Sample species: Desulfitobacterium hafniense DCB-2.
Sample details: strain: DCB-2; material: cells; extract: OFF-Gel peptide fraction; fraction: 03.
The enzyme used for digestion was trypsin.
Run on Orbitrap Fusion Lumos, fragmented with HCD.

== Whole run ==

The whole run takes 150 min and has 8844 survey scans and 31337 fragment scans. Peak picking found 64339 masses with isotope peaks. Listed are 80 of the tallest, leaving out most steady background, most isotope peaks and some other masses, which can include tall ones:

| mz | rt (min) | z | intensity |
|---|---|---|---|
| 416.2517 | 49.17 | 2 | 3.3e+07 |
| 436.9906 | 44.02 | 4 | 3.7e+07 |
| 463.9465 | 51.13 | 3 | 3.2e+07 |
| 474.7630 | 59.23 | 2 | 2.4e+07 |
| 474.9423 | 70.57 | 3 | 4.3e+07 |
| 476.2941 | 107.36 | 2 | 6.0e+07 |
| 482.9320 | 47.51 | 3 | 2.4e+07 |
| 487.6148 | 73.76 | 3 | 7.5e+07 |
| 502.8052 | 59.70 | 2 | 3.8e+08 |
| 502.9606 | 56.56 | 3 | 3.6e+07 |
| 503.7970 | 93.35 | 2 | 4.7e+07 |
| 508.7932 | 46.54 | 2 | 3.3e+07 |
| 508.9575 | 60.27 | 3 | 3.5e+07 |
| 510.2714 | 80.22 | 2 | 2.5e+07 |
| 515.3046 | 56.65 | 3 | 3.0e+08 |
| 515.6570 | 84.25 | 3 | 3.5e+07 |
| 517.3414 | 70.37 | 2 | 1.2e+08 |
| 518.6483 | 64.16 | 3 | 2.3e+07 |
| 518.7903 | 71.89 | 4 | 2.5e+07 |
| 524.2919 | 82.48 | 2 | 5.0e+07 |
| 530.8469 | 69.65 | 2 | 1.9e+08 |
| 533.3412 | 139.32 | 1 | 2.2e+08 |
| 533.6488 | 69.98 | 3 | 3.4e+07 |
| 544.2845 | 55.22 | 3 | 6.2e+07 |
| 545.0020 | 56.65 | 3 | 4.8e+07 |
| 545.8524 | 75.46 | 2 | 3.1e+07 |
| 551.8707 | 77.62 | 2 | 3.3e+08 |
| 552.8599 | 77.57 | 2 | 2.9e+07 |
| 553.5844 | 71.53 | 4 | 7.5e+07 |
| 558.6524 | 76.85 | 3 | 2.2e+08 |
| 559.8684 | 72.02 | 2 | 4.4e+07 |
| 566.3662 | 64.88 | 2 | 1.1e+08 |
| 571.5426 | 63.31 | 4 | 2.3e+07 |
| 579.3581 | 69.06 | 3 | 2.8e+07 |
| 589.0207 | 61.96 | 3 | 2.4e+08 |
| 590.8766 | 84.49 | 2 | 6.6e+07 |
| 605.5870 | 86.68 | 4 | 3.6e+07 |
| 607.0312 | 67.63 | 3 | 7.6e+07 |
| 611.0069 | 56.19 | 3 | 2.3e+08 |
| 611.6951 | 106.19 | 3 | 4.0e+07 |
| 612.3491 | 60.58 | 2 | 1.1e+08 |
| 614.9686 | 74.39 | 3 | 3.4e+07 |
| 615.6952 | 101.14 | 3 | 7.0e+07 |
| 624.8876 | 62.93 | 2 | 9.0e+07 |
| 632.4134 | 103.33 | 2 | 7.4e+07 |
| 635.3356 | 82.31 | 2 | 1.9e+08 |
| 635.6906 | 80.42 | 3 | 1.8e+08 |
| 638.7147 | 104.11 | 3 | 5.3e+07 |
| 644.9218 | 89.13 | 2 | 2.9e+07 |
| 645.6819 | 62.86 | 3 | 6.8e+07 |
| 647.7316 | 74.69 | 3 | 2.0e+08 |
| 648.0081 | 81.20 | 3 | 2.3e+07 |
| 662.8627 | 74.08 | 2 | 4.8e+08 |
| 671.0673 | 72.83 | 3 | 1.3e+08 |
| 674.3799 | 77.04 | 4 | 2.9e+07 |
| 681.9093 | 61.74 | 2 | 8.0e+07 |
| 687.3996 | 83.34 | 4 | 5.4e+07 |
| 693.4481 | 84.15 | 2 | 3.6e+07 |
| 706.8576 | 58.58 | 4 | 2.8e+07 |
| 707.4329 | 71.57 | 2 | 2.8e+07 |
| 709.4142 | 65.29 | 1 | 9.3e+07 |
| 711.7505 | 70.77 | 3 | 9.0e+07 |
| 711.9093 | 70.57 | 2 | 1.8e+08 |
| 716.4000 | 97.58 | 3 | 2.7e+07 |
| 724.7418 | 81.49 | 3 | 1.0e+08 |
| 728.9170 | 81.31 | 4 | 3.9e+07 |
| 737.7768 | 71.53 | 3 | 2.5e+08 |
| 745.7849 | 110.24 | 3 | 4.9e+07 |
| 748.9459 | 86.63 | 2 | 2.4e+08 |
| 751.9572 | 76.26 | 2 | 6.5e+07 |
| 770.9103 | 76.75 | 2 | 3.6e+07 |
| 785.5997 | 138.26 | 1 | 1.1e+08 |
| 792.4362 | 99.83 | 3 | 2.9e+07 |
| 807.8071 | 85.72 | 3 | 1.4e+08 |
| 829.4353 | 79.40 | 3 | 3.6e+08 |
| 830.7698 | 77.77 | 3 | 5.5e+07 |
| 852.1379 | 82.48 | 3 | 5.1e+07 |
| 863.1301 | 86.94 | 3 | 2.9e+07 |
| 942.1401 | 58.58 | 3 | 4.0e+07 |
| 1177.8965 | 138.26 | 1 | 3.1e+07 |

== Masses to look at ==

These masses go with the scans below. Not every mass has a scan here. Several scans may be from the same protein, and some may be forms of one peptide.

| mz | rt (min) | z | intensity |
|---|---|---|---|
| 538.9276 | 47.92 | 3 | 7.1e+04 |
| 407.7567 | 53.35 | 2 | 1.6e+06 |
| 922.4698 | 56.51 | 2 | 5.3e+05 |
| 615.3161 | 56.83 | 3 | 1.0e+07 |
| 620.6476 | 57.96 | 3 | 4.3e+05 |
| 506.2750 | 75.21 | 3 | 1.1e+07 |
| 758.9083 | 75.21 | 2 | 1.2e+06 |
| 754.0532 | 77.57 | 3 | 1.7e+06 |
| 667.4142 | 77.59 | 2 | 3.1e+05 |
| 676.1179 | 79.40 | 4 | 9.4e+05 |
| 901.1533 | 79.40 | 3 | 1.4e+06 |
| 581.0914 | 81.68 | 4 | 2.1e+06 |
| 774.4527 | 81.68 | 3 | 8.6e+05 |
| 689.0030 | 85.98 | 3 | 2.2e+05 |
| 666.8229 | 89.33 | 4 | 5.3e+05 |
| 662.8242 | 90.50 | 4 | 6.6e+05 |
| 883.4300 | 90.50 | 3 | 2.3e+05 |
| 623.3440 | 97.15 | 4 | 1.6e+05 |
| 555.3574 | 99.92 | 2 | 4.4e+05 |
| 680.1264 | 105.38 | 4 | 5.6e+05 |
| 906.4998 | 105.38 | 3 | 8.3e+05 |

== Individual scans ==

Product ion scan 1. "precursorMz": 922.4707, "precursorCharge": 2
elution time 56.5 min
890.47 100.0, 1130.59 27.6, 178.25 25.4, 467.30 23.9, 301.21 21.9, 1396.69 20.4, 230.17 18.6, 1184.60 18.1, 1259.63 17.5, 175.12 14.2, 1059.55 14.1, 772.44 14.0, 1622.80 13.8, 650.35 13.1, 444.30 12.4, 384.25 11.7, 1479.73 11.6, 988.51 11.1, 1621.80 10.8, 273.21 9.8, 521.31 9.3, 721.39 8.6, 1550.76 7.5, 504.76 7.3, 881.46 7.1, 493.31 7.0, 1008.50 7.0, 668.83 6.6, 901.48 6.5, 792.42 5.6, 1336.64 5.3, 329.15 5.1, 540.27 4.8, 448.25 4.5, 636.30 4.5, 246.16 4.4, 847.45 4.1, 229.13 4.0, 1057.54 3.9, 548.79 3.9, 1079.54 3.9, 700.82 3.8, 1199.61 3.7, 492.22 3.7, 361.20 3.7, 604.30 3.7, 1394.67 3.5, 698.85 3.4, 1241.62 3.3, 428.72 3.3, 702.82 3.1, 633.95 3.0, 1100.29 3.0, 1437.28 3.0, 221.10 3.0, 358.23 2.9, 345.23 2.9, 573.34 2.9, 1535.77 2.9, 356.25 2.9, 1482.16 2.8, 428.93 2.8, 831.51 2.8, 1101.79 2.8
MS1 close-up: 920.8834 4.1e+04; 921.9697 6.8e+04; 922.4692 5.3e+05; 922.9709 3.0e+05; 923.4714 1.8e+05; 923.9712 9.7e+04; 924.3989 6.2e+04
Candidate sequences: {"[+229.1629]-AM[+15.9949]HEAASEAQEVVAR": 0.99}
Peak labels: {"175.12": "y1", "246.16": "y2", "345.23": "y3", "444.30": "y4", "573.34": "y5", "772.44": "y7", "901.48": "y8", "988.51": "y9", "1059.55": "y10", "1130.59": "y11", "1259.63": "y12", "1396.69": "y13", "698.85": "y13^2", "301.21": "b1", "448.25": "b2", "636.30": "b10^2", "700.82": "b11^2", "229.13": "y2-NH3", "1241.62": "y12-H2O", "1479.73": "y14-CH4SO", "384.25": "b2-CH4SO", "521.31": "b3-CH4SO", "650.35": "b4-CH4SO", "721.39": "b5-CH4SO", "792.42": "b6-CH4SO", "1008.50": "b8-CH4SO", "1079.54": "b9-CH4SO", "1336.64": "b11-CH4SO", "273.21": "a1", "890.47": "prec-CH4SO^2", "329.15": "internal EAQ", "230.17": "cleaved tag"}

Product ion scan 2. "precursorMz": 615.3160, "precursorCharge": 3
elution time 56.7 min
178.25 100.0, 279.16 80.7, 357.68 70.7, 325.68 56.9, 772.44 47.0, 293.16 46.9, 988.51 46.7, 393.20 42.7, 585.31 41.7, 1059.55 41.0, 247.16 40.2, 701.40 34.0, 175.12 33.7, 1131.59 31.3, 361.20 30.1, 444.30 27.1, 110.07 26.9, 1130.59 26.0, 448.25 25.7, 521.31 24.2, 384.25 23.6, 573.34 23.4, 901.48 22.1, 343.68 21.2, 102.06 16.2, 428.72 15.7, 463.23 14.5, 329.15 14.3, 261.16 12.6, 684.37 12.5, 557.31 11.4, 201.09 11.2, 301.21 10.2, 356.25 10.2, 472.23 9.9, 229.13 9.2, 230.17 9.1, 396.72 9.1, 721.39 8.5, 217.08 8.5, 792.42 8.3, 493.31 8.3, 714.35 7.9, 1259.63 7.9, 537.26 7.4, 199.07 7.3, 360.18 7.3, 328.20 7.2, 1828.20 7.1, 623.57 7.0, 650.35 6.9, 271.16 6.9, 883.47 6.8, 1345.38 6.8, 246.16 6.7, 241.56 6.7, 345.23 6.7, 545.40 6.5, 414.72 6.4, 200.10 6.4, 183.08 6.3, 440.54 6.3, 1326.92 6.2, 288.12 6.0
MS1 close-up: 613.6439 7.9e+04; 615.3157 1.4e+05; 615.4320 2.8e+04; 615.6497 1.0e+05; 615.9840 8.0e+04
Same neutral mass as scan 1, in a different charge state and at about the same time. Shared peaks include scan 1's y4, y5, y7, y8, y9, y10, y11 and y12.
Candidate sequences: {"[+229.1629]-AM[+15.9949]HEAASEAQEVVAR": 0.99}
Peak labels: {"175.12": "y1", "246.16": "y2", "345.23": "y3", "444.30": "y4", "573.34": "y5", "701.40": "y6", "772.44": "y7", "901.48": "y8", "988.51": "y9", "1059.55": "y10", "1130.59": "y11", "1259.63": "y12", "301.21": "b1", "448.25": "b2", "585.31": "b3", "293.16": "b3^2", "714.35": "b4", "357.68": "b4^2", "393.20": "b5^2", "428.72": "b6^2", "472.23": "b7^2", "229.13": "y2-NH3", "328.20": "y3-NH3", "684.37": "y6-NH3", "883.47": "y8-H2O", "384.25": "b2-CH4SO", "521.31": "b3-CH4SO", "650.35": "b4-CH4SO", "721.39": "b5-CH4SO", "792.42": "b6-CH4SO", "463.23": "b7-H2O^2", "557.31": "a3", "183.08": "internal EA-H2O", "199.07": "internal SE-H2O", "200.10": "internal AQ", "201.09": "internal EA", "217.08": "internal SE", "288.12": "internal ASE", "329.15": "internal EAQ", "102.06": "imm E", "110.07": "imm H", "230.17": "cleaved tag", "1131.59": "y11 M+1"}

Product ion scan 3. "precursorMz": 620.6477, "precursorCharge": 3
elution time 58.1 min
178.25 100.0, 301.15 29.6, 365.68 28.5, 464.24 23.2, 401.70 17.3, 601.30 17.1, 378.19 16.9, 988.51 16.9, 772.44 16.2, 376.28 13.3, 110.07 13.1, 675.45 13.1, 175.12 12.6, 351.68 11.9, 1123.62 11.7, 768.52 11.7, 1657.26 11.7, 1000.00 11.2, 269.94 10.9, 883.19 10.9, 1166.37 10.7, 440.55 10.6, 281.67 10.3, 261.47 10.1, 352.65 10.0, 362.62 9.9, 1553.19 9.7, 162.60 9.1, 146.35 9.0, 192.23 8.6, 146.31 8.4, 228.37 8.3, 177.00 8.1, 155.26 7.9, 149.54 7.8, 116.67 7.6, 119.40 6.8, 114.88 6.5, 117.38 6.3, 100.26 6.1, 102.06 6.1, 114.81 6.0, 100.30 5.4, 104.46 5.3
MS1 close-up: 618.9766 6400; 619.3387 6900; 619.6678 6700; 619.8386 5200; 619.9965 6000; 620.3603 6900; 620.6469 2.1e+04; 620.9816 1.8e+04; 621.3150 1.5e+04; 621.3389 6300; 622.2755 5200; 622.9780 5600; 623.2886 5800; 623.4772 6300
Candidate sequences: {"[+229.1629]-AM[+31.9898]HEAASEAQEVVAR": 0.40, "other": 0.60}
Peak labels: {"175.12": "y1", "772.44": "y7", "988.51": "y9", "464.24": "b2", "601.30": "b3", "301.15": "b3^2", "365.68": "b4^2", "102.06": "imm E", "110.07": "imm H"}

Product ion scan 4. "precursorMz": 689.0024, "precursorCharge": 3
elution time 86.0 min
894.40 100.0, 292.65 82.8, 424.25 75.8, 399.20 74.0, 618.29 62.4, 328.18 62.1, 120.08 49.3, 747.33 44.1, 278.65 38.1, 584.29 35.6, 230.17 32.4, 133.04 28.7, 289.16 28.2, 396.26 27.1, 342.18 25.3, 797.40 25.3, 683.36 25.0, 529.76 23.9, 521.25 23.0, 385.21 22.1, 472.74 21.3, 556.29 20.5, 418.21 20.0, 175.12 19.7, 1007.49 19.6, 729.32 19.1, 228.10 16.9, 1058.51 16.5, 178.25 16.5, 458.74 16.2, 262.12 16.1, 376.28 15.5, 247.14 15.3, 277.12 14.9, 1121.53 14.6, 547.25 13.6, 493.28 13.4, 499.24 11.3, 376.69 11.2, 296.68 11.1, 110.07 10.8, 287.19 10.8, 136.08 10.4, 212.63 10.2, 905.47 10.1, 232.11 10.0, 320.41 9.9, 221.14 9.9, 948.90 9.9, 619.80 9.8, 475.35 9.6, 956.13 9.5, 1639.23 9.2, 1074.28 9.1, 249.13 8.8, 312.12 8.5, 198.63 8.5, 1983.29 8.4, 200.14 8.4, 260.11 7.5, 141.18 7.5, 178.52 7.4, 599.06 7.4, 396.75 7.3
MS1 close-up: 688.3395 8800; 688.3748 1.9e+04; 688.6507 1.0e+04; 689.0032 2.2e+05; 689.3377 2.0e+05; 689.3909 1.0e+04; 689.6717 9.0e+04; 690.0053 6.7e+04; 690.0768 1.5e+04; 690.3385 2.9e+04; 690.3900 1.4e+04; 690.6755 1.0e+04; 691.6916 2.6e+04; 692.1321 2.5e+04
Candidate sequences: {"[+229.1629]-GHC[+57.0215]VNFNIFEAEENR": 0.99}
Peak labels: {"175.12": "y1", "289.16": "y2", "418.21": "y3", "547.25": "y4", "618.29": "y5", "747.33": "y6", "894.40": "y7", "1007.49": "y8", "1121.53": "y9", "287.19": "b1", "424.25": "b2", "212.63": "b2^2", "584.29": "b3", "292.65": "b3^2", "683.36": "b4", "342.18": "b4^2", "797.40": "b5", "399.20": "b5^2", "472.74": "b6^2", "1058.51": "b7", "529.76": "b7^2", "729.32": "y6-H2O", "521.25": "b7-NH3^2", "396.26": "a2", "556.29": "a3", "232.11": "internal C[+57.0215]V-CO", "249.13": "internal FE-CO", "260.11": "internal C[+57.0215]V", "262.12": "internal NF", "277.12": "internal FE", "110.07": "imm H", "120.08": "imm F", "133.04": "imm C(cam)", "230.17": "cleaved tag"}

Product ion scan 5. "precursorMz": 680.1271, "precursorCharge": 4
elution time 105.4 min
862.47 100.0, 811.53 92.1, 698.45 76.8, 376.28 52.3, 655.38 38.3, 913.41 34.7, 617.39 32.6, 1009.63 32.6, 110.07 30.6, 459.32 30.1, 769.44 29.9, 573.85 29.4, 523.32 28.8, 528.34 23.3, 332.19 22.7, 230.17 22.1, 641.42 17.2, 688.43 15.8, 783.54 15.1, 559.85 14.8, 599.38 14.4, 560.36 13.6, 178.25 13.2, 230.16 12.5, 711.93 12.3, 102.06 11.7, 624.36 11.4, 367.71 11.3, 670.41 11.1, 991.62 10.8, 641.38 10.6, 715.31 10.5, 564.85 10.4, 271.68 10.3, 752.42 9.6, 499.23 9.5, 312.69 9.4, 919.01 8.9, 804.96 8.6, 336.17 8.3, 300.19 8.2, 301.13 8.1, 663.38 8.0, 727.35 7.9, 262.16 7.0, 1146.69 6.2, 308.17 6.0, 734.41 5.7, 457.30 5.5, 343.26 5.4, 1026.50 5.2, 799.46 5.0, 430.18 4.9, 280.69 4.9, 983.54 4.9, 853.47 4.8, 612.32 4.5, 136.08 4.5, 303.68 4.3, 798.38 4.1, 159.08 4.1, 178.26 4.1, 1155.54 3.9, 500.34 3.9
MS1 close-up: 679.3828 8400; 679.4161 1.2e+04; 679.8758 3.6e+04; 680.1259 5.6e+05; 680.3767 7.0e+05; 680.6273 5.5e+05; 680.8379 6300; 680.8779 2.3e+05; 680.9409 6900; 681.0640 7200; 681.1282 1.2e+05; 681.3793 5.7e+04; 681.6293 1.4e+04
Candidate sequences: {"[+229.1629]-INALGIPTHYIDADLEAGTM[+15.9949]K[+229.1629]": 0.99}
Peak labels: {"376.28": "y1", "523.32": "y2", "262.16": "y2^2", "624.36": "y3", "312.69": "y3^2", "752.42": "y5", "343.26": "b1", "457.30": "b2", "528.34": "b3", "641.42": "b4", "698.45": "b5", "811.53": "b6", "1009.63": "b8", "1146.69": "b9", "573.85": "b9^2", "655.38": "b10^2", "711.93": "b11^2", "769.44": "b12^2", "804.96": "b13^2", "862.47": "b14^2", "919.01": "b15^2", "983.54": "b16^2", "459.32": "y2-CH4SO", "230.16": "y2-CH4SO^2", "560.36": "y3-CH4SO", "280.69": "y3-CH4SO^2", "303.68": "y3-H2O^2", "617.39": "y4-CH4SO", "663.38": "y4-H2O", "332.19": "y4-H2O^2", "688.43": "y5-CH4SO", "734.41": "y5-H2O", "367.71": "y5-H2O^2", "991.62": "b8-H2O", "564.85": "b9-H2O^2", "853.47": "b14-H2O^2", "500.34": "a3", "783.54": "a6", "159.08": "internal GT", "301.13": "internal HY", "336.17": "internal PTH", "499.23": "internal PTHY", "612.32": "internal PTHYI", "727.35": "internal PTHYID", "102.06": "imm E", "110.07": "imm H", "136.08": "imm Y", "230.17": "cleaved tag"}

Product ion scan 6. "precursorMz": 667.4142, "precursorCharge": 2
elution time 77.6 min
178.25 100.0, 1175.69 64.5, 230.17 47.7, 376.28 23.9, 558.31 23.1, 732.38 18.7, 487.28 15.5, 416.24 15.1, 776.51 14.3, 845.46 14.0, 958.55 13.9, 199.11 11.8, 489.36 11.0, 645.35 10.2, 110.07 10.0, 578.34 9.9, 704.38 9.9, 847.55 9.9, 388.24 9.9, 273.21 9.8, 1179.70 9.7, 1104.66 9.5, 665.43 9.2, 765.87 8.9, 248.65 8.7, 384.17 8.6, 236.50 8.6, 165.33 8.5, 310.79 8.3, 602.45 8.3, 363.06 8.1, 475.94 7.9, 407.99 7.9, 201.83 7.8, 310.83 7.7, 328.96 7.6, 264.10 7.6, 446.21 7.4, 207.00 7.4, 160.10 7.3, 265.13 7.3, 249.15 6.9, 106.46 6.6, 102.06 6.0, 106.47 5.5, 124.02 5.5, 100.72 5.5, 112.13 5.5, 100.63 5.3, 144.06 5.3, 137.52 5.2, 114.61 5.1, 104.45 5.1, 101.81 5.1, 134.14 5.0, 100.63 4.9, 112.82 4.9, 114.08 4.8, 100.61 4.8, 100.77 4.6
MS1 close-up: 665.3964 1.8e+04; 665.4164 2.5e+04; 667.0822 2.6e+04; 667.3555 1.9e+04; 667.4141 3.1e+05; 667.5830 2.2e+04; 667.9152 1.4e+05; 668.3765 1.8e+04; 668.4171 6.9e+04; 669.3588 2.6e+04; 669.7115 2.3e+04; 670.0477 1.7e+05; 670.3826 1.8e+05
Candidate sequences: {"[+229.1629]-GEAASSLLK[+229.1629]": 0.99}
Peak labels: {"376.28": "y1", "489.36": "y2", "602.45": "y3", "776.51": "y5", "847.55": "y6", "416.24": "b2", "487.28": "b3", "558.31": "b4", "645.35": "b5", "732.38": "b6", "845.46": "b7", "958.55": "b8", "388.24": "a2", "704.38": "a6", "102.06": "imm E", "230.17": "cleaved tag"}

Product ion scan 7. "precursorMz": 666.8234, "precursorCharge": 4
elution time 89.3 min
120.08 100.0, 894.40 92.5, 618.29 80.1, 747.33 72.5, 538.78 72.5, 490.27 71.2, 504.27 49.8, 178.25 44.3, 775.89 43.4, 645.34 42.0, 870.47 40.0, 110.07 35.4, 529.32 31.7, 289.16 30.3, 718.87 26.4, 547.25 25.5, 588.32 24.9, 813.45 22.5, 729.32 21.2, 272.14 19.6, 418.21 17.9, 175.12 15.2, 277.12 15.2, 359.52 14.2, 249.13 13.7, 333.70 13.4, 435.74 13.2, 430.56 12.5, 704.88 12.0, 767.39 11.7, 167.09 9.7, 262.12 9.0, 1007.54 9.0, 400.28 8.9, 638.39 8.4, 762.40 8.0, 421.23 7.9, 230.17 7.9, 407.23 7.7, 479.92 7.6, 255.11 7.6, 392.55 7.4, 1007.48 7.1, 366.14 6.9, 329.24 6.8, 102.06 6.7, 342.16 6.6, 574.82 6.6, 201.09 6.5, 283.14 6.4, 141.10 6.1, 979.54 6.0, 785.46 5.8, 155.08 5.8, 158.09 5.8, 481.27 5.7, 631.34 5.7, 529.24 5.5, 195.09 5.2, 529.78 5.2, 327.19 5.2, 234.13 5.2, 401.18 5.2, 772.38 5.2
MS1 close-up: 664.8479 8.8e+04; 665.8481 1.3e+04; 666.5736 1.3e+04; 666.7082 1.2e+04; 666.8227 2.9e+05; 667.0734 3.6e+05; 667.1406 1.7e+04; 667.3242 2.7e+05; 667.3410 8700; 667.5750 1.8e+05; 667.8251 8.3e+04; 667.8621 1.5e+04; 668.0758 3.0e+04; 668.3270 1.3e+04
Candidate sequences: not identified

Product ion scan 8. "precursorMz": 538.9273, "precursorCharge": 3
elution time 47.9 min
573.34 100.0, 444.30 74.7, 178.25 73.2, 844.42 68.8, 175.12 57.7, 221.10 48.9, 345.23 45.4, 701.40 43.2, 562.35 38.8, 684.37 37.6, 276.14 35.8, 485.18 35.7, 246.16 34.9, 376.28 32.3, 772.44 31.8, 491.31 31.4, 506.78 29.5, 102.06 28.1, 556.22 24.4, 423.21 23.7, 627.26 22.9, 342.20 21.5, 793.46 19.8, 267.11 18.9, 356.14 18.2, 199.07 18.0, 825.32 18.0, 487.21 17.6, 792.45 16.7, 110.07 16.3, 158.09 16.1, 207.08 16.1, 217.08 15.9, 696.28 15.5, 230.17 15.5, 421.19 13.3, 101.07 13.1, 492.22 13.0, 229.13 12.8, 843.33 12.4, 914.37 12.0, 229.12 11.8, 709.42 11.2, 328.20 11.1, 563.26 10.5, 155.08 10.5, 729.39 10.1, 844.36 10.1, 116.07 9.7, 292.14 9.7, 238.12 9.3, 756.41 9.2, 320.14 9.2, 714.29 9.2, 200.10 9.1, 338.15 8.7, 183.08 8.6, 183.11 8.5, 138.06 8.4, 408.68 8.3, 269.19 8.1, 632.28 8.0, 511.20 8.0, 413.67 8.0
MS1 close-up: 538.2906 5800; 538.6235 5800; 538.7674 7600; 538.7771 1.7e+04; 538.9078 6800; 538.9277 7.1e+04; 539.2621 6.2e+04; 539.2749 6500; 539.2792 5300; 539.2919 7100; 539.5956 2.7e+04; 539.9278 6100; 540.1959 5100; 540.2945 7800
Against scan 2, the neutral mass is about 229.17 Da lighter. The peaks in common include scan 2's y1, y2, y3, y4, y5, y6 and y7. Moved by the same mass: that scan's b3 to 356.14, b4 to 485.18.
Candidate sequences: {"AM[+15.9949]HEAASEAQEVVAR": 0.80, "AMH[+15.9949]EAASEAQEVVAR": 0.15}
Peak labels (top candidate): {"175.12": "y1", "246.16": "y2", "345.23": "y3", "444.30": "y4", "573.34": "y5", "701.40": "y6", "772.44": "y7", "356.14": "b3", "485.18": "b4", "556.22": "b5", "627.26": "b6", "714.29": "b7", "843.33": "b8", "914.37": "b9", "158.09": "y1-NH3", "229.13": "y2-NH3", "328.20": "y3-NH3", "684.37": "y6-NH3", "342.20": "y6-H2O^2", "155.08": "b2-CH4SO", "292.14": "b3-CH4SO", "421.19": "b4-CH4SO", "492.22": "b5-CH4SO", "563.26": "b6-CH4SO", "696.28": "b7-H2O", "825.32": "b8-H2O", "199.07": "internal SE-H2O", "200.10": "internal AQ", "217.08": "internal SE", "229.12": "internal EV", "267.11": "internal HE", "320.14": "internal HEA-H2O", "338.15": "internal HEA", "101.07": "imm Q", "102.06": "imm E", "110.07": "imm H"}

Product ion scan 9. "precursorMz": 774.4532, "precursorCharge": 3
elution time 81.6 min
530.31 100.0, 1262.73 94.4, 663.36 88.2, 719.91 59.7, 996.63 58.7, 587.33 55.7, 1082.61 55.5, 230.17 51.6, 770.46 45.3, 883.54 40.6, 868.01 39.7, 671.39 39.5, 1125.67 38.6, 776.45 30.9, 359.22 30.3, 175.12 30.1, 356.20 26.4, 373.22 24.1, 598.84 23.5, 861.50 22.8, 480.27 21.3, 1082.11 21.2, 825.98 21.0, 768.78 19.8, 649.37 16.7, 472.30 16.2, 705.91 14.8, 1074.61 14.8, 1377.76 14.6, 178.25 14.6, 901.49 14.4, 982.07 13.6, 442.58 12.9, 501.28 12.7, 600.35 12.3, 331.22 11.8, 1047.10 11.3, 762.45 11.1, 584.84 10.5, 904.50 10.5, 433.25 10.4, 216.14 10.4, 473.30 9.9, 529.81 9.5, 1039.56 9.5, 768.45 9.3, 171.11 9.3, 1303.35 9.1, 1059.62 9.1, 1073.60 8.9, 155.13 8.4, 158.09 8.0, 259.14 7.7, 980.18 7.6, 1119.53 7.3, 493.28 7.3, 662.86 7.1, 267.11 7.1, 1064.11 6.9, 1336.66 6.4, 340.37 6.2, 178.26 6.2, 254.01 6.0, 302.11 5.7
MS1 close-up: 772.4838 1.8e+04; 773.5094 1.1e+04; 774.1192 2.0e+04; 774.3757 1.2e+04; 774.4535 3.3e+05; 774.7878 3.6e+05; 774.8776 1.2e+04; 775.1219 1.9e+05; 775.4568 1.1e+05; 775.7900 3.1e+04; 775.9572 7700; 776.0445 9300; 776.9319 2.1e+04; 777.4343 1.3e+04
Candidate sequences: {"[+229.1629]-EIDK[+229.1629]DHELLVAVQPTR": 0.99}
Peak labels: {"175.12": "y1", "373.22": "y3", "501.28": "y4", "600.35": "y5", "671.39": "y6", "770.46": "y7", "883.54": "y8", "996.63": "y9", "1125.67": "y10", "1262.73": "y11", "1377.76": "y12", "868.01": "y13^2", "982.07": "y15^2", "359.22": "b1", "472.30": "b2", "587.33": "b3", "1059.62": "b5", "530.31": "b5^2", "598.84": "b6^2", "663.36": "b7^2", "719.91": "b8^2", "776.45": "b9^2", "825.98": "b10^2", "861.50": "b11^2", "158.09": "y1-NH3", "259.14": "y2-NH3", "356.20": "y3-NH3", "331.22": "a1", "768.45": "prec-H2O^3", "768.78": "prec-NH3^3", "171.11": "internal VA", "267.11": "internal HE", "473.30": "internal DK[+229.1629]", "493.28": "internal HELL", "230.17": "cleaved tag"}

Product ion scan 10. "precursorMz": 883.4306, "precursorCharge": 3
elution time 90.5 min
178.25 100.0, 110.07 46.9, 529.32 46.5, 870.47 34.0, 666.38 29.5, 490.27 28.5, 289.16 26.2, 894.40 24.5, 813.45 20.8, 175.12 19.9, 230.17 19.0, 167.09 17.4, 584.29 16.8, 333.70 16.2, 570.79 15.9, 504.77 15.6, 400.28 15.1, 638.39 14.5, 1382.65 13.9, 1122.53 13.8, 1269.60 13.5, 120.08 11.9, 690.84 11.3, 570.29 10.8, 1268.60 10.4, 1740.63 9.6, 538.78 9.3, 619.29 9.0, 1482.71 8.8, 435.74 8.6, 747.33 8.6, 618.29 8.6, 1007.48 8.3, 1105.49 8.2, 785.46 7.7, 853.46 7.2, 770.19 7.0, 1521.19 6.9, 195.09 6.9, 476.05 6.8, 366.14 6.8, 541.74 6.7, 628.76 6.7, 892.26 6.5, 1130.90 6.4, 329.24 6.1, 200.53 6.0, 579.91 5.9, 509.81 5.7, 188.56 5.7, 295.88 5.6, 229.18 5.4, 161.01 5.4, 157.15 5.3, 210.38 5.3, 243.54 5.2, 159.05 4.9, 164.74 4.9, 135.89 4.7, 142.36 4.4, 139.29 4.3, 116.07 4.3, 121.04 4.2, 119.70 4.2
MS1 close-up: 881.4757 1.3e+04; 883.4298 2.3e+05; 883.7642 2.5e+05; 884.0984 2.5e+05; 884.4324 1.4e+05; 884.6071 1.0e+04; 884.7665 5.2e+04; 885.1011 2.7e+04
Compared with scan 4, the neutral mass is about 583.28 Da heavier. Shared peaks include that scan's y1, y2, y5, y6, y7 and y8. Shifted by that mass, divided by the ion's charge: scan 4's b1 to 870.47 (b6 here), b3^2 to 584.29 (b8^2 here), b5^2 to 690.84 (b10^2 here).
Candidate sequences: {"[+229.1629]-VAEHFGHC[+57.0215]VNFNIFEAEENR": 0.99}
Peak labels: {"175.12": "y1", "289.16": "y2", "618.29": "y5", "747.33": "y6", "894.40": "y7", "1007.48": "y8", "1268.60": "y10", "1382.65": "y11", "329.24": "b1", "400.28": "b2", "529.32": "b3", "666.38": "b4", "333.70": "b4^2", "813.45": "b5", "870.47": "b6", "435.74": "b6^2", "584.29": "b8^2", "690.84": "b10^2", "638.39": "a4", "785.46": "a5", "167.09": "internal GH-CO", "195.09": "internal GH", "110.07": "imm H", "120.08": "imm F", "230.17": "cleaved tag", "1269.60": "y10 M+1"}

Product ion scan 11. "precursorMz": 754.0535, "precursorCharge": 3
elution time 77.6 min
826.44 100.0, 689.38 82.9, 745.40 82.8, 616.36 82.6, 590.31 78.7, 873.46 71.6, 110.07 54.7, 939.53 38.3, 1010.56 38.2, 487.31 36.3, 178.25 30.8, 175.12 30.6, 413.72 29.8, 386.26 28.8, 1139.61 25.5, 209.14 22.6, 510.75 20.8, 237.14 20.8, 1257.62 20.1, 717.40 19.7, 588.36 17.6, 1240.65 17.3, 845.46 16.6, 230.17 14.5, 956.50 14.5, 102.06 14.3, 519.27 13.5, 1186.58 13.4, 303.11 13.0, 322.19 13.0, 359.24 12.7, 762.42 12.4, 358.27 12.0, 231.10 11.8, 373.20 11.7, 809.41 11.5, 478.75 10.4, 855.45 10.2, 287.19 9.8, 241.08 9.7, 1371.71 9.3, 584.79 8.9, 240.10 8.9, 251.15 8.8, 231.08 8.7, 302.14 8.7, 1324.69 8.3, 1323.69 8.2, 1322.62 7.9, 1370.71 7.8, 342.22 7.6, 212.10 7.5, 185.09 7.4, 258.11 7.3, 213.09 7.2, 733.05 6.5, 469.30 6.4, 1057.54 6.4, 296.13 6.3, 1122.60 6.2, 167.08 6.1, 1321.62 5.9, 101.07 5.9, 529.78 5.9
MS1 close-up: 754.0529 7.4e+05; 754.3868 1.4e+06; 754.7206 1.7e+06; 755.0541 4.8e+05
Candidate sequences: {"[+229.1629]-GVTEEQM[+15.9949]TEAIHVAC[+57.0215]AIR": 0.99}
Peak labels: {"175.12": "y1", "359.24": "y3", "519.27": "y4", "590.31": "y5", "689.38": "y6", "826.44": "y7", "413.72": "y7^2", "939.53": "y8", "1010.56": "y9", "1139.61": "y10", "1240.65": "y11", "287.19": "b1", "386.26": "b2", "487.31": "b3", "616.36": "b4", "745.40": "b5", "873.46": "b6", "1321.62": "b10", "342.22": "y3-NH3", "809.41": "y7-NH3", "1323.69": "y12-CH4SO", "469.30": "b3-H2O", "855.45": "b6-H2O", "956.50": "b7-CH4SO", "1057.54": "b8-CH4SO", "1186.58": "b9-CH4SO", "1257.62": "b10-CH4SO", "1370.71": "b11-CH4SO", "358.27": "a2", "588.36": "a4", "717.40": "a5", "845.46": "a6", "209.14": "internal HV-CO", "213.09": "internal TE-H2O", "231.10": "internal TE", "237.14": "internal HV", "240.10": "internal EQ-H2O", "251.15": "internal IH", "258.11": "internal EQ", "302.14": "internal TEA", "303.11": "internal AC[+57.0215]A", "322.19": "internal AIH", "101.07": "imm Q", "102.06": "imm E", "110.07": "imm H", "230.17": "cleaved tag", "1322.62": "b10 M+1", "1324.69": "y12-CH4SO M+1", "1371.71": "b11-CH4SO M+1"}

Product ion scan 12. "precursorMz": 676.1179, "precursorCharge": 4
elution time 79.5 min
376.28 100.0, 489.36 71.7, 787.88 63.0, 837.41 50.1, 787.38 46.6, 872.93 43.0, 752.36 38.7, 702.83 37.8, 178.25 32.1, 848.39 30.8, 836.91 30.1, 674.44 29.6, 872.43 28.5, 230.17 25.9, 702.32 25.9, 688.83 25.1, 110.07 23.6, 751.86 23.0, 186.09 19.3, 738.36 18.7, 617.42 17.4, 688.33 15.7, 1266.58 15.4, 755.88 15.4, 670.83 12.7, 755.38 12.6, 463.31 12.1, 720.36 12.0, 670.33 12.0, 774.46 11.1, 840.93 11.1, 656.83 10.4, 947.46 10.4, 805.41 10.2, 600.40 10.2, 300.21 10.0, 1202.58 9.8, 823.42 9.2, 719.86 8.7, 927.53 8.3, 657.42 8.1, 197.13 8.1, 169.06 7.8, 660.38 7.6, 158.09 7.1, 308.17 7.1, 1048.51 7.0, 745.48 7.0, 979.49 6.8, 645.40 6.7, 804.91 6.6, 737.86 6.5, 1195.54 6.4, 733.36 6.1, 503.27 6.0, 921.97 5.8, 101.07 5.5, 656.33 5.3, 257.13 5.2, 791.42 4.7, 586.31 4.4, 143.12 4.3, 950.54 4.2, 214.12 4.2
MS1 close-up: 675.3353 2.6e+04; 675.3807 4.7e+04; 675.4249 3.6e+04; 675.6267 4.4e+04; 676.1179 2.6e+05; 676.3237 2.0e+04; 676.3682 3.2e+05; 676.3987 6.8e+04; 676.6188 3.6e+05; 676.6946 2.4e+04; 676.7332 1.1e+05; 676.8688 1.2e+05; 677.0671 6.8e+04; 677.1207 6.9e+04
Candidate sequences: {"[+229.1629]-SGETEDVTM[+15.9949]AHVAVAVNAGQIK[+229.1629]": 0.99}
Peak labels: {"376.28": "y1", "489.36": "y2", "617.42": "y3", "674.44": "y4", "745.48": "y5", "927.53": "y16^2", "503.27": "b3", "733.36": "b5", "848.39": "b6", "947.46": "b7", "1048.51": "b8", "1195.54": "b9", "1266.58": "b10", "702.32": "b11^2", "751.86": "b12^2", "787.38": "b13^2", "836.91": "b14^2", "872.43": "b15^2", "921.97": "b16^2", "600.40": "y3-NH3", "657.42": "y4-NH3", "586.31": "b4-H2O", "1202.58": "b10-CH4SO", "158.09": "internal NA-CO", "186.09": "internal NA", "214.12": "internal VN", "257.13": "internal AGQ", "308.17": "internal AHV", "101.07": "imm Q", "110.07": "imm H", "230.17": "cleaved tag", "702.83": "b11^2 M+1", "752.36": "b12^2 M+1", "787.88": "b13^2 M+1", "837.41": "b14^2 M+1", "872.93": "b15^2 M+1"}

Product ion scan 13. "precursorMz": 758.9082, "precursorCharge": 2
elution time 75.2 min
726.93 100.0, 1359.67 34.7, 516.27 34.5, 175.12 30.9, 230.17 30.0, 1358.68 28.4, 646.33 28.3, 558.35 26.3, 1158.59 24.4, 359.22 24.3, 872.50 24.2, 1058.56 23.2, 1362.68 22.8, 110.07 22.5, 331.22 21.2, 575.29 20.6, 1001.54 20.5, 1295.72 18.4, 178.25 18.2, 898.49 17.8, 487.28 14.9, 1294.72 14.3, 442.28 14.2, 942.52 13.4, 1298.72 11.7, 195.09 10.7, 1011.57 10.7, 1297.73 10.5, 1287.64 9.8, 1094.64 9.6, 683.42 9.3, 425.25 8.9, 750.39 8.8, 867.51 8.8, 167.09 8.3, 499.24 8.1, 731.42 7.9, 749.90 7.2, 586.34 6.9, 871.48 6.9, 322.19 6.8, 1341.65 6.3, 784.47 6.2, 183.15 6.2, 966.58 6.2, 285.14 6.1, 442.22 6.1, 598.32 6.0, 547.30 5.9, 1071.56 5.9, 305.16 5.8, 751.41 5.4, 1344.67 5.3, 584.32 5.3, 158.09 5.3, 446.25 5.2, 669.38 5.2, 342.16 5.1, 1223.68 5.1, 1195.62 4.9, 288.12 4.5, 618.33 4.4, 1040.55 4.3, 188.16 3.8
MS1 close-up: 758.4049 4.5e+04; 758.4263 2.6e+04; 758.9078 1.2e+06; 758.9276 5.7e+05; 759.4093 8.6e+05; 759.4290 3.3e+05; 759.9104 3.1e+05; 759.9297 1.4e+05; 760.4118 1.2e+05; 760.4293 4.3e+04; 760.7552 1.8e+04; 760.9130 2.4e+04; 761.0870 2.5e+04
Candidate sequences: {"[+229.1629]-ESEALLEGHFR": 0.99}
Peak labels: {"175.12": "y1", "322.19": "y2", "516.27": "y4", "871.48": "y7", "942.52": "y8", "1071.56": "y9", "1158.59": "y10", "359.22": "b1", "446.25": "b2", "575.29": "b3", "646.33": "b4", "872.50": "b6", "1001.54": "b7", "1058.56": "b8", "1195.62": "b9", "598.32": "b9^2", "158.09": "y1-NH3", "305.16": "y2-NH3", "442.22": "y3-NH3", "499.24": "y4-NH3", "1040.55": "b8-H2O", "331.22": "a1", "547.30": "a3", "618.33": "a4", "749.90": "prec-H2O^2", "750.39": "prec-NH3^2", "167.09": "internal GH-CO", "195.09": "internal GH", "285.14": "internal HF", "288.12": "internal SEA", "342.16": "internal GHF", "110.07": "imm H", "230.17": "cleaved tag"}

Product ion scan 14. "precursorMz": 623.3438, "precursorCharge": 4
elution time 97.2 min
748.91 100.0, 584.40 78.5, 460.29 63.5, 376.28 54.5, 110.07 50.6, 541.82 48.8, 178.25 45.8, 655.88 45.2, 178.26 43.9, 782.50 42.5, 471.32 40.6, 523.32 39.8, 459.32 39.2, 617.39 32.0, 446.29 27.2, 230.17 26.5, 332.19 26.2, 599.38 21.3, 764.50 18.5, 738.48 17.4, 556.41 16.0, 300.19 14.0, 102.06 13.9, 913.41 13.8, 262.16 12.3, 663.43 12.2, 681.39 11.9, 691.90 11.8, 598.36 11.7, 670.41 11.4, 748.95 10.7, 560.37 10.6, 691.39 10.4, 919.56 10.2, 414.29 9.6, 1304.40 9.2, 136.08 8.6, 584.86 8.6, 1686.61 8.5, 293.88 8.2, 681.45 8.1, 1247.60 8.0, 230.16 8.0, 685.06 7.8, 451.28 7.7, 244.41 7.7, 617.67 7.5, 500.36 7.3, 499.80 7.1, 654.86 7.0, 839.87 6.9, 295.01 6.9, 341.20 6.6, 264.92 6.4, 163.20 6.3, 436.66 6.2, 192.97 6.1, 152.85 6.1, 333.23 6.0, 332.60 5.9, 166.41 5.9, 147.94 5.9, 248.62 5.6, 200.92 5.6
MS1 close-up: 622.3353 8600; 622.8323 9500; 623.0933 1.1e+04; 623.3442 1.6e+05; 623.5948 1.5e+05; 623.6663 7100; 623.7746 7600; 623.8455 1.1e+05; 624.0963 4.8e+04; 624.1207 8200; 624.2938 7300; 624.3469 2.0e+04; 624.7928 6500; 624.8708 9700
Relative to scan 5, this peptide measures about 227.13 Da lighter. Recurring here: scan 5's y1, y2 and y2^2. Moved by the same mass: that scan's b4 to 414.29 (b2 here), b5 to 471.32 (b3 here), b6 to 584.40 (b4 here), b8 to 782.50 (b6 here), b9 to 919.56 (b7 here).
Candidate sequences: {"[+229.1629]-ALGIPTHYIDADLEAGTM[+15.9949]K[+229.1629]": 0.99}
Peak labels: {"376.28": "y1", "523.32": "y2", "262.16": "y2^2", "681.39": "y4", "341.20": "y4^2", "414.29": "b2", "471.32": "b3", "584.40": "b4", "681.45": "b5", "782.50": "b6", "919.56": "b7", "460.29": "b7^2", "541.82": "b8^2", "598.36": "b9^2", "655.88": "b10^2", "691.39": "b11^2", "748.91": "b12^2", "459.32": "y2-CH4SO", "230.16": "y2-CH4SO^2", "560.37": "y3-CH4SO", "617.39": "y4-CH4SO", "332.19": "y4-H2O^2", "764.50": "b6-H2O", "451.28": "b7-H2O^2", "556.41": "a4", "102.06": "imm E", "110.07": "imm H", "136.08": "imm Y", "230.17": "cleaved tag", "691.90": "b11^2 M+1"}

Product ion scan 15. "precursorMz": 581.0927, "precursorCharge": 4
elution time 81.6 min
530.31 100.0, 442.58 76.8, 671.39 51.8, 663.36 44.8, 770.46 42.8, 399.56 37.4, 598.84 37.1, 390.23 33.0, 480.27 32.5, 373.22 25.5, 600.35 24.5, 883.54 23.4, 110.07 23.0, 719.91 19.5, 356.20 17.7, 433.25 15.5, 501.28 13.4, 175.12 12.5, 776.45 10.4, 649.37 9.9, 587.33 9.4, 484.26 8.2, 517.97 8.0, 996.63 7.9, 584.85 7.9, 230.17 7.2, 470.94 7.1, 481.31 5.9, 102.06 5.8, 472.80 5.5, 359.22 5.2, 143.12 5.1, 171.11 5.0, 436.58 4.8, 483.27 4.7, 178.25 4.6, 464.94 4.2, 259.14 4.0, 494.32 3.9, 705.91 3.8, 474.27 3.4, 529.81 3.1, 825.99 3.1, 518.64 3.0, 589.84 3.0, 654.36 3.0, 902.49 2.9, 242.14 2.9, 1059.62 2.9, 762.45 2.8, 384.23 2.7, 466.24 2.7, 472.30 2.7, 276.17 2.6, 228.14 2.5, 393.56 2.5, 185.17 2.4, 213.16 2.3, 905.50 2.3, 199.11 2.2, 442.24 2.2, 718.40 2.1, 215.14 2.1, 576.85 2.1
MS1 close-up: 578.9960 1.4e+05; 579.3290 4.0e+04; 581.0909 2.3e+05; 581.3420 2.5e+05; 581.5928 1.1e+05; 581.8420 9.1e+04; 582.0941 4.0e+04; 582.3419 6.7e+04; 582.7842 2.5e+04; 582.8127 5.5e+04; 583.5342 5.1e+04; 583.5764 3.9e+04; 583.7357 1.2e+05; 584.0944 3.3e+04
Same neutral mass as scan 9, in a different charge state and at about the same time. Recurring here: that scan's y1, y3, y4, y5, y6, y7, y8 and y9.
Candidate sequences: {"[+229.1629]-EIDK[+229.1629]DHELLVAVQPTR": 0.99}
Peak labels: {"175.12": "y1", "276.17": "y2", "373.22": "y3", "501.28": "y4", "600.35": "y5", "671.39": "y6", "770.46": "y7", "883.54": "y8", "996.63": "y9", "359.22": "b1", "472.30": "b2", "587.33": "b3", "472.80": "b4^2", "1059.62": "b5", "530.31": "b5^2", "598.84": "b6^2", "399.56": "b6^3", "663.36": "b7^2", "442.58": "b7^3", "719.91": "b8^2", "480.27": "b8^3", "776.45": "b9^2", "517.97": "b9^3", "825.99": "b10^2", "259.14": "y2-NH3", "356.20": "y3-NH3", "483.27": "y4-H2O", "484.26": "y4-NH3", "242.14": "y4-H2O^2", "654.36": "y6-NH3", "589.84": "b6-H2O^2", "143.12": "internal VA-CO", "171.11": "internal VA", "185.17": "internal LV-CO", "199.11": "internal PT", "213.16": "internal LV", "228.14": "internal VQ", "102.06": "imm E", "110.07": "imm H", "230.17": "cleaved tag"}

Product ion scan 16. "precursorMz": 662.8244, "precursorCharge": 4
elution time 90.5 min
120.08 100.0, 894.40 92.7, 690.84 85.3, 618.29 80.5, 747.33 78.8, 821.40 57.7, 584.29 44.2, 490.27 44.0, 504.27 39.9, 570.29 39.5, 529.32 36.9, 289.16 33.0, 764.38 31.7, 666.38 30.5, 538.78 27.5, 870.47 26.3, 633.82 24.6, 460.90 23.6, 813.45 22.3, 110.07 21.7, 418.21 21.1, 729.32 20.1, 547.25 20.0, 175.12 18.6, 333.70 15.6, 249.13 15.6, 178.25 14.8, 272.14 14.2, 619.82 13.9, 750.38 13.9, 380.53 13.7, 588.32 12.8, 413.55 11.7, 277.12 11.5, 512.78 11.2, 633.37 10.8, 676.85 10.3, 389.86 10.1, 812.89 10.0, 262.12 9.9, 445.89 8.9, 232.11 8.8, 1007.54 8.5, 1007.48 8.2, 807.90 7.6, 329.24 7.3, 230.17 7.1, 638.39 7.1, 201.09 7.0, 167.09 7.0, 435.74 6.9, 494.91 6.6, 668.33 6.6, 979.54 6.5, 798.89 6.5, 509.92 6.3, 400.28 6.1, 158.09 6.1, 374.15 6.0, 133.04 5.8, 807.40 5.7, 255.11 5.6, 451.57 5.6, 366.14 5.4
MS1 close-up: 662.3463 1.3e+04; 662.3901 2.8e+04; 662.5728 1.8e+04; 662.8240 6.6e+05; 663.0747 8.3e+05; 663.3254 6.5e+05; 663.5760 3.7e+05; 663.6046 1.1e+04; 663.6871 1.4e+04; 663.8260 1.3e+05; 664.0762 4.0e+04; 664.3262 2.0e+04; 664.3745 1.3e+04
Same neutral mass as scan 10, in a different charge state and at about the same time. Shared peaks include scan 10's b8^2, b10^2, y1, y2, y5, y6, y7 and y8.
Candidate sequences: {"[+229.1629]-VAEHFGHC[+57.0215]VNFNIFEAEENR": 0.99}
Peak labels: {"175.12": "y1", "289.16": "y2", "418.21": "y3", "547.25": "y4", "618.29": "y5", "747.33": "y6", "894.40": "y7", "1007.48": "y8", "329.24": "b1", "400.28": "b2", "529.32": "b3", "666.38": "b4", "333.70": "b4^2", "813.45": "b5", "870.47": "b6", "435.74": "b6^2", "1007.54": "b7", "504.27": "b7^2", "584.29": "b8^2", "389.86": "b8^3", "633.82": "b9^2", "690.84": "b10^2", "460.90": "b10^3", "764.38": "b11^2", "509.92": "b11^3", "821.40": "b12^2", "158.09": "y1-NH3", "272.14": "y2-NH3", "729.32": "y6-H2O", "812.89": "b12-NH3^2", "638.39": "a4", "979.54": "a7", "201.09": "internal AE", "249.13": "internal FE-CO", "262.12": "internal NF", "277.12": "internal FE", "374.15": "internal C[+57.0215]VN", "110.07": "imm H", "120.08": "imm F", "133.04": "imm C(cam)", "230.17": "cleaved tag"}

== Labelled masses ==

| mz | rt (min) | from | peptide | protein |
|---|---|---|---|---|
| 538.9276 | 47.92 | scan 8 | AM[+15.9949]HEAASEAQEVVAR (site uncertain) | Methyl-accepting chemotaxis sensory transducer (B8FVJ6) |
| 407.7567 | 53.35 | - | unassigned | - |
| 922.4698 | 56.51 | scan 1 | [+229.1629]-AM[+15.9949]HEAASEAQEVVAR | Methyl-accepting chemotaxis sensory transducer (B8FVJ6) |
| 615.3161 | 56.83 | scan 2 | [+229.1629]-AM[+15.9949]HEAASEAQEVVAR | Methyl-accepting chemotaxis sensory transducer (B8FVJ6) |
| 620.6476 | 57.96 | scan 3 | [+229.1629]-AM[+31.9898]HEAASEAQEVVAR (only a guess) | Methyl-accepting chemotaxis sensory transducer (B8FVJ6), if the peptide is right |
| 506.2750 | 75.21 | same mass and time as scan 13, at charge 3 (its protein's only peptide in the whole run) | [+229.1629]-ESEALLEGHFR | pyrE (rests on one peptide) |
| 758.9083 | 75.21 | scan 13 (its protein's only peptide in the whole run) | [+229.1629]-ESEALLEGHFR | pyrE (rests on one peptide) |
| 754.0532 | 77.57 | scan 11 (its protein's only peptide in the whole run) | [+229.1629]-GVTEEQM[+15.9949]TEAIHVAC[+57.0215]AIR | Alkylhydroperoxidase like protein, AhpD family (B8FS90) (rests on one peptide) |
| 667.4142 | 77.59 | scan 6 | [+229.1629]-GEAASSLLK[+229.1629] | Reductive dehalogenase (B8FVY9) |
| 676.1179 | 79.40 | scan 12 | [+229.1629]-SGETEDVTM[+15.9949]AHVAVAVNAGQIK[+229.1629] | eno2 |
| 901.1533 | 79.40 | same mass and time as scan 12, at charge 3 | [+229.1629]-SGETEDVTM[+15.9949]AHVAVAVNAGQIK[+229.1629] | eno2 |
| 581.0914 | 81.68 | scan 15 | [+229.1629]-EIDK[+229.1629]DHELLVAVQPTR | ABC transporter related (B8FSS8) |
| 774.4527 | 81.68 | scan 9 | [+229.1629]-EIDK[+229.1629]DHELLVAVQPTR | ABC transporter related (B8FSS8) |
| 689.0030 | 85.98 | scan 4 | [+229.1629]-GHC[+57.0215]VNFNIFEAEENR | Dinitrogenase iron-molybdenum cofactor biosynthesis protein (B8FRB1) |
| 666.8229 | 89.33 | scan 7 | unassigned | - |
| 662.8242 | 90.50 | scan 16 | [+229.1629]-VAEHFGHC[+57.0215]VNFNIFEAEENR | Dinitrogenase iron-molybdenum cofactor biosynthesis protein (B8FRB1) |
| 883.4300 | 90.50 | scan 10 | [+229.1629]-VAEHFGHC[+57.0215]VNFNIFEAEENR | Dinitrogenase iron-molybdenum cofactor biosynthesis protein (B8FRB1) |
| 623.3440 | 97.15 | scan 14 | [+229.1629]-ALGIPTHYIDADLEAGTM[+15.9949]K[+229.1629] | phosphoribosylaminoimidazolesuccinocarboxamide synthase (B8FWX6) |
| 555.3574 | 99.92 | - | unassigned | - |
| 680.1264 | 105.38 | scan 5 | [+229.1629]-INALGIPTHYIDADLEAGTM[+15.9949]K[+229.1629] | phosphoribosylaminoimidazolesuccinocarboxamide synthase (B8FWX6) |
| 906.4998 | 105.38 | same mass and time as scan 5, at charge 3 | [+229.1629]-INALGIPTHYIDADLEAGTM[+15.9949]K[+229.1629] | phosphoribosylaminoimidazolesuccinocarboxamide synthase (B8FWX6) |

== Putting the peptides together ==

- Scans 4, 10 and 16: 2 peptides of Dinitrogenase iron-molybdenum cofactor biosynthesis protein (Dhaf_1986, B8FRB1). These scans cover residues 13-32 of its 119 residues.
- Scans 5 and 14: 2 peptides of phosphoribosylaminoimidazolesuccinocarboxamide synthase (Dhaf_0799, B8FWX6). These scans cover residues 64-84 of its 226 residues.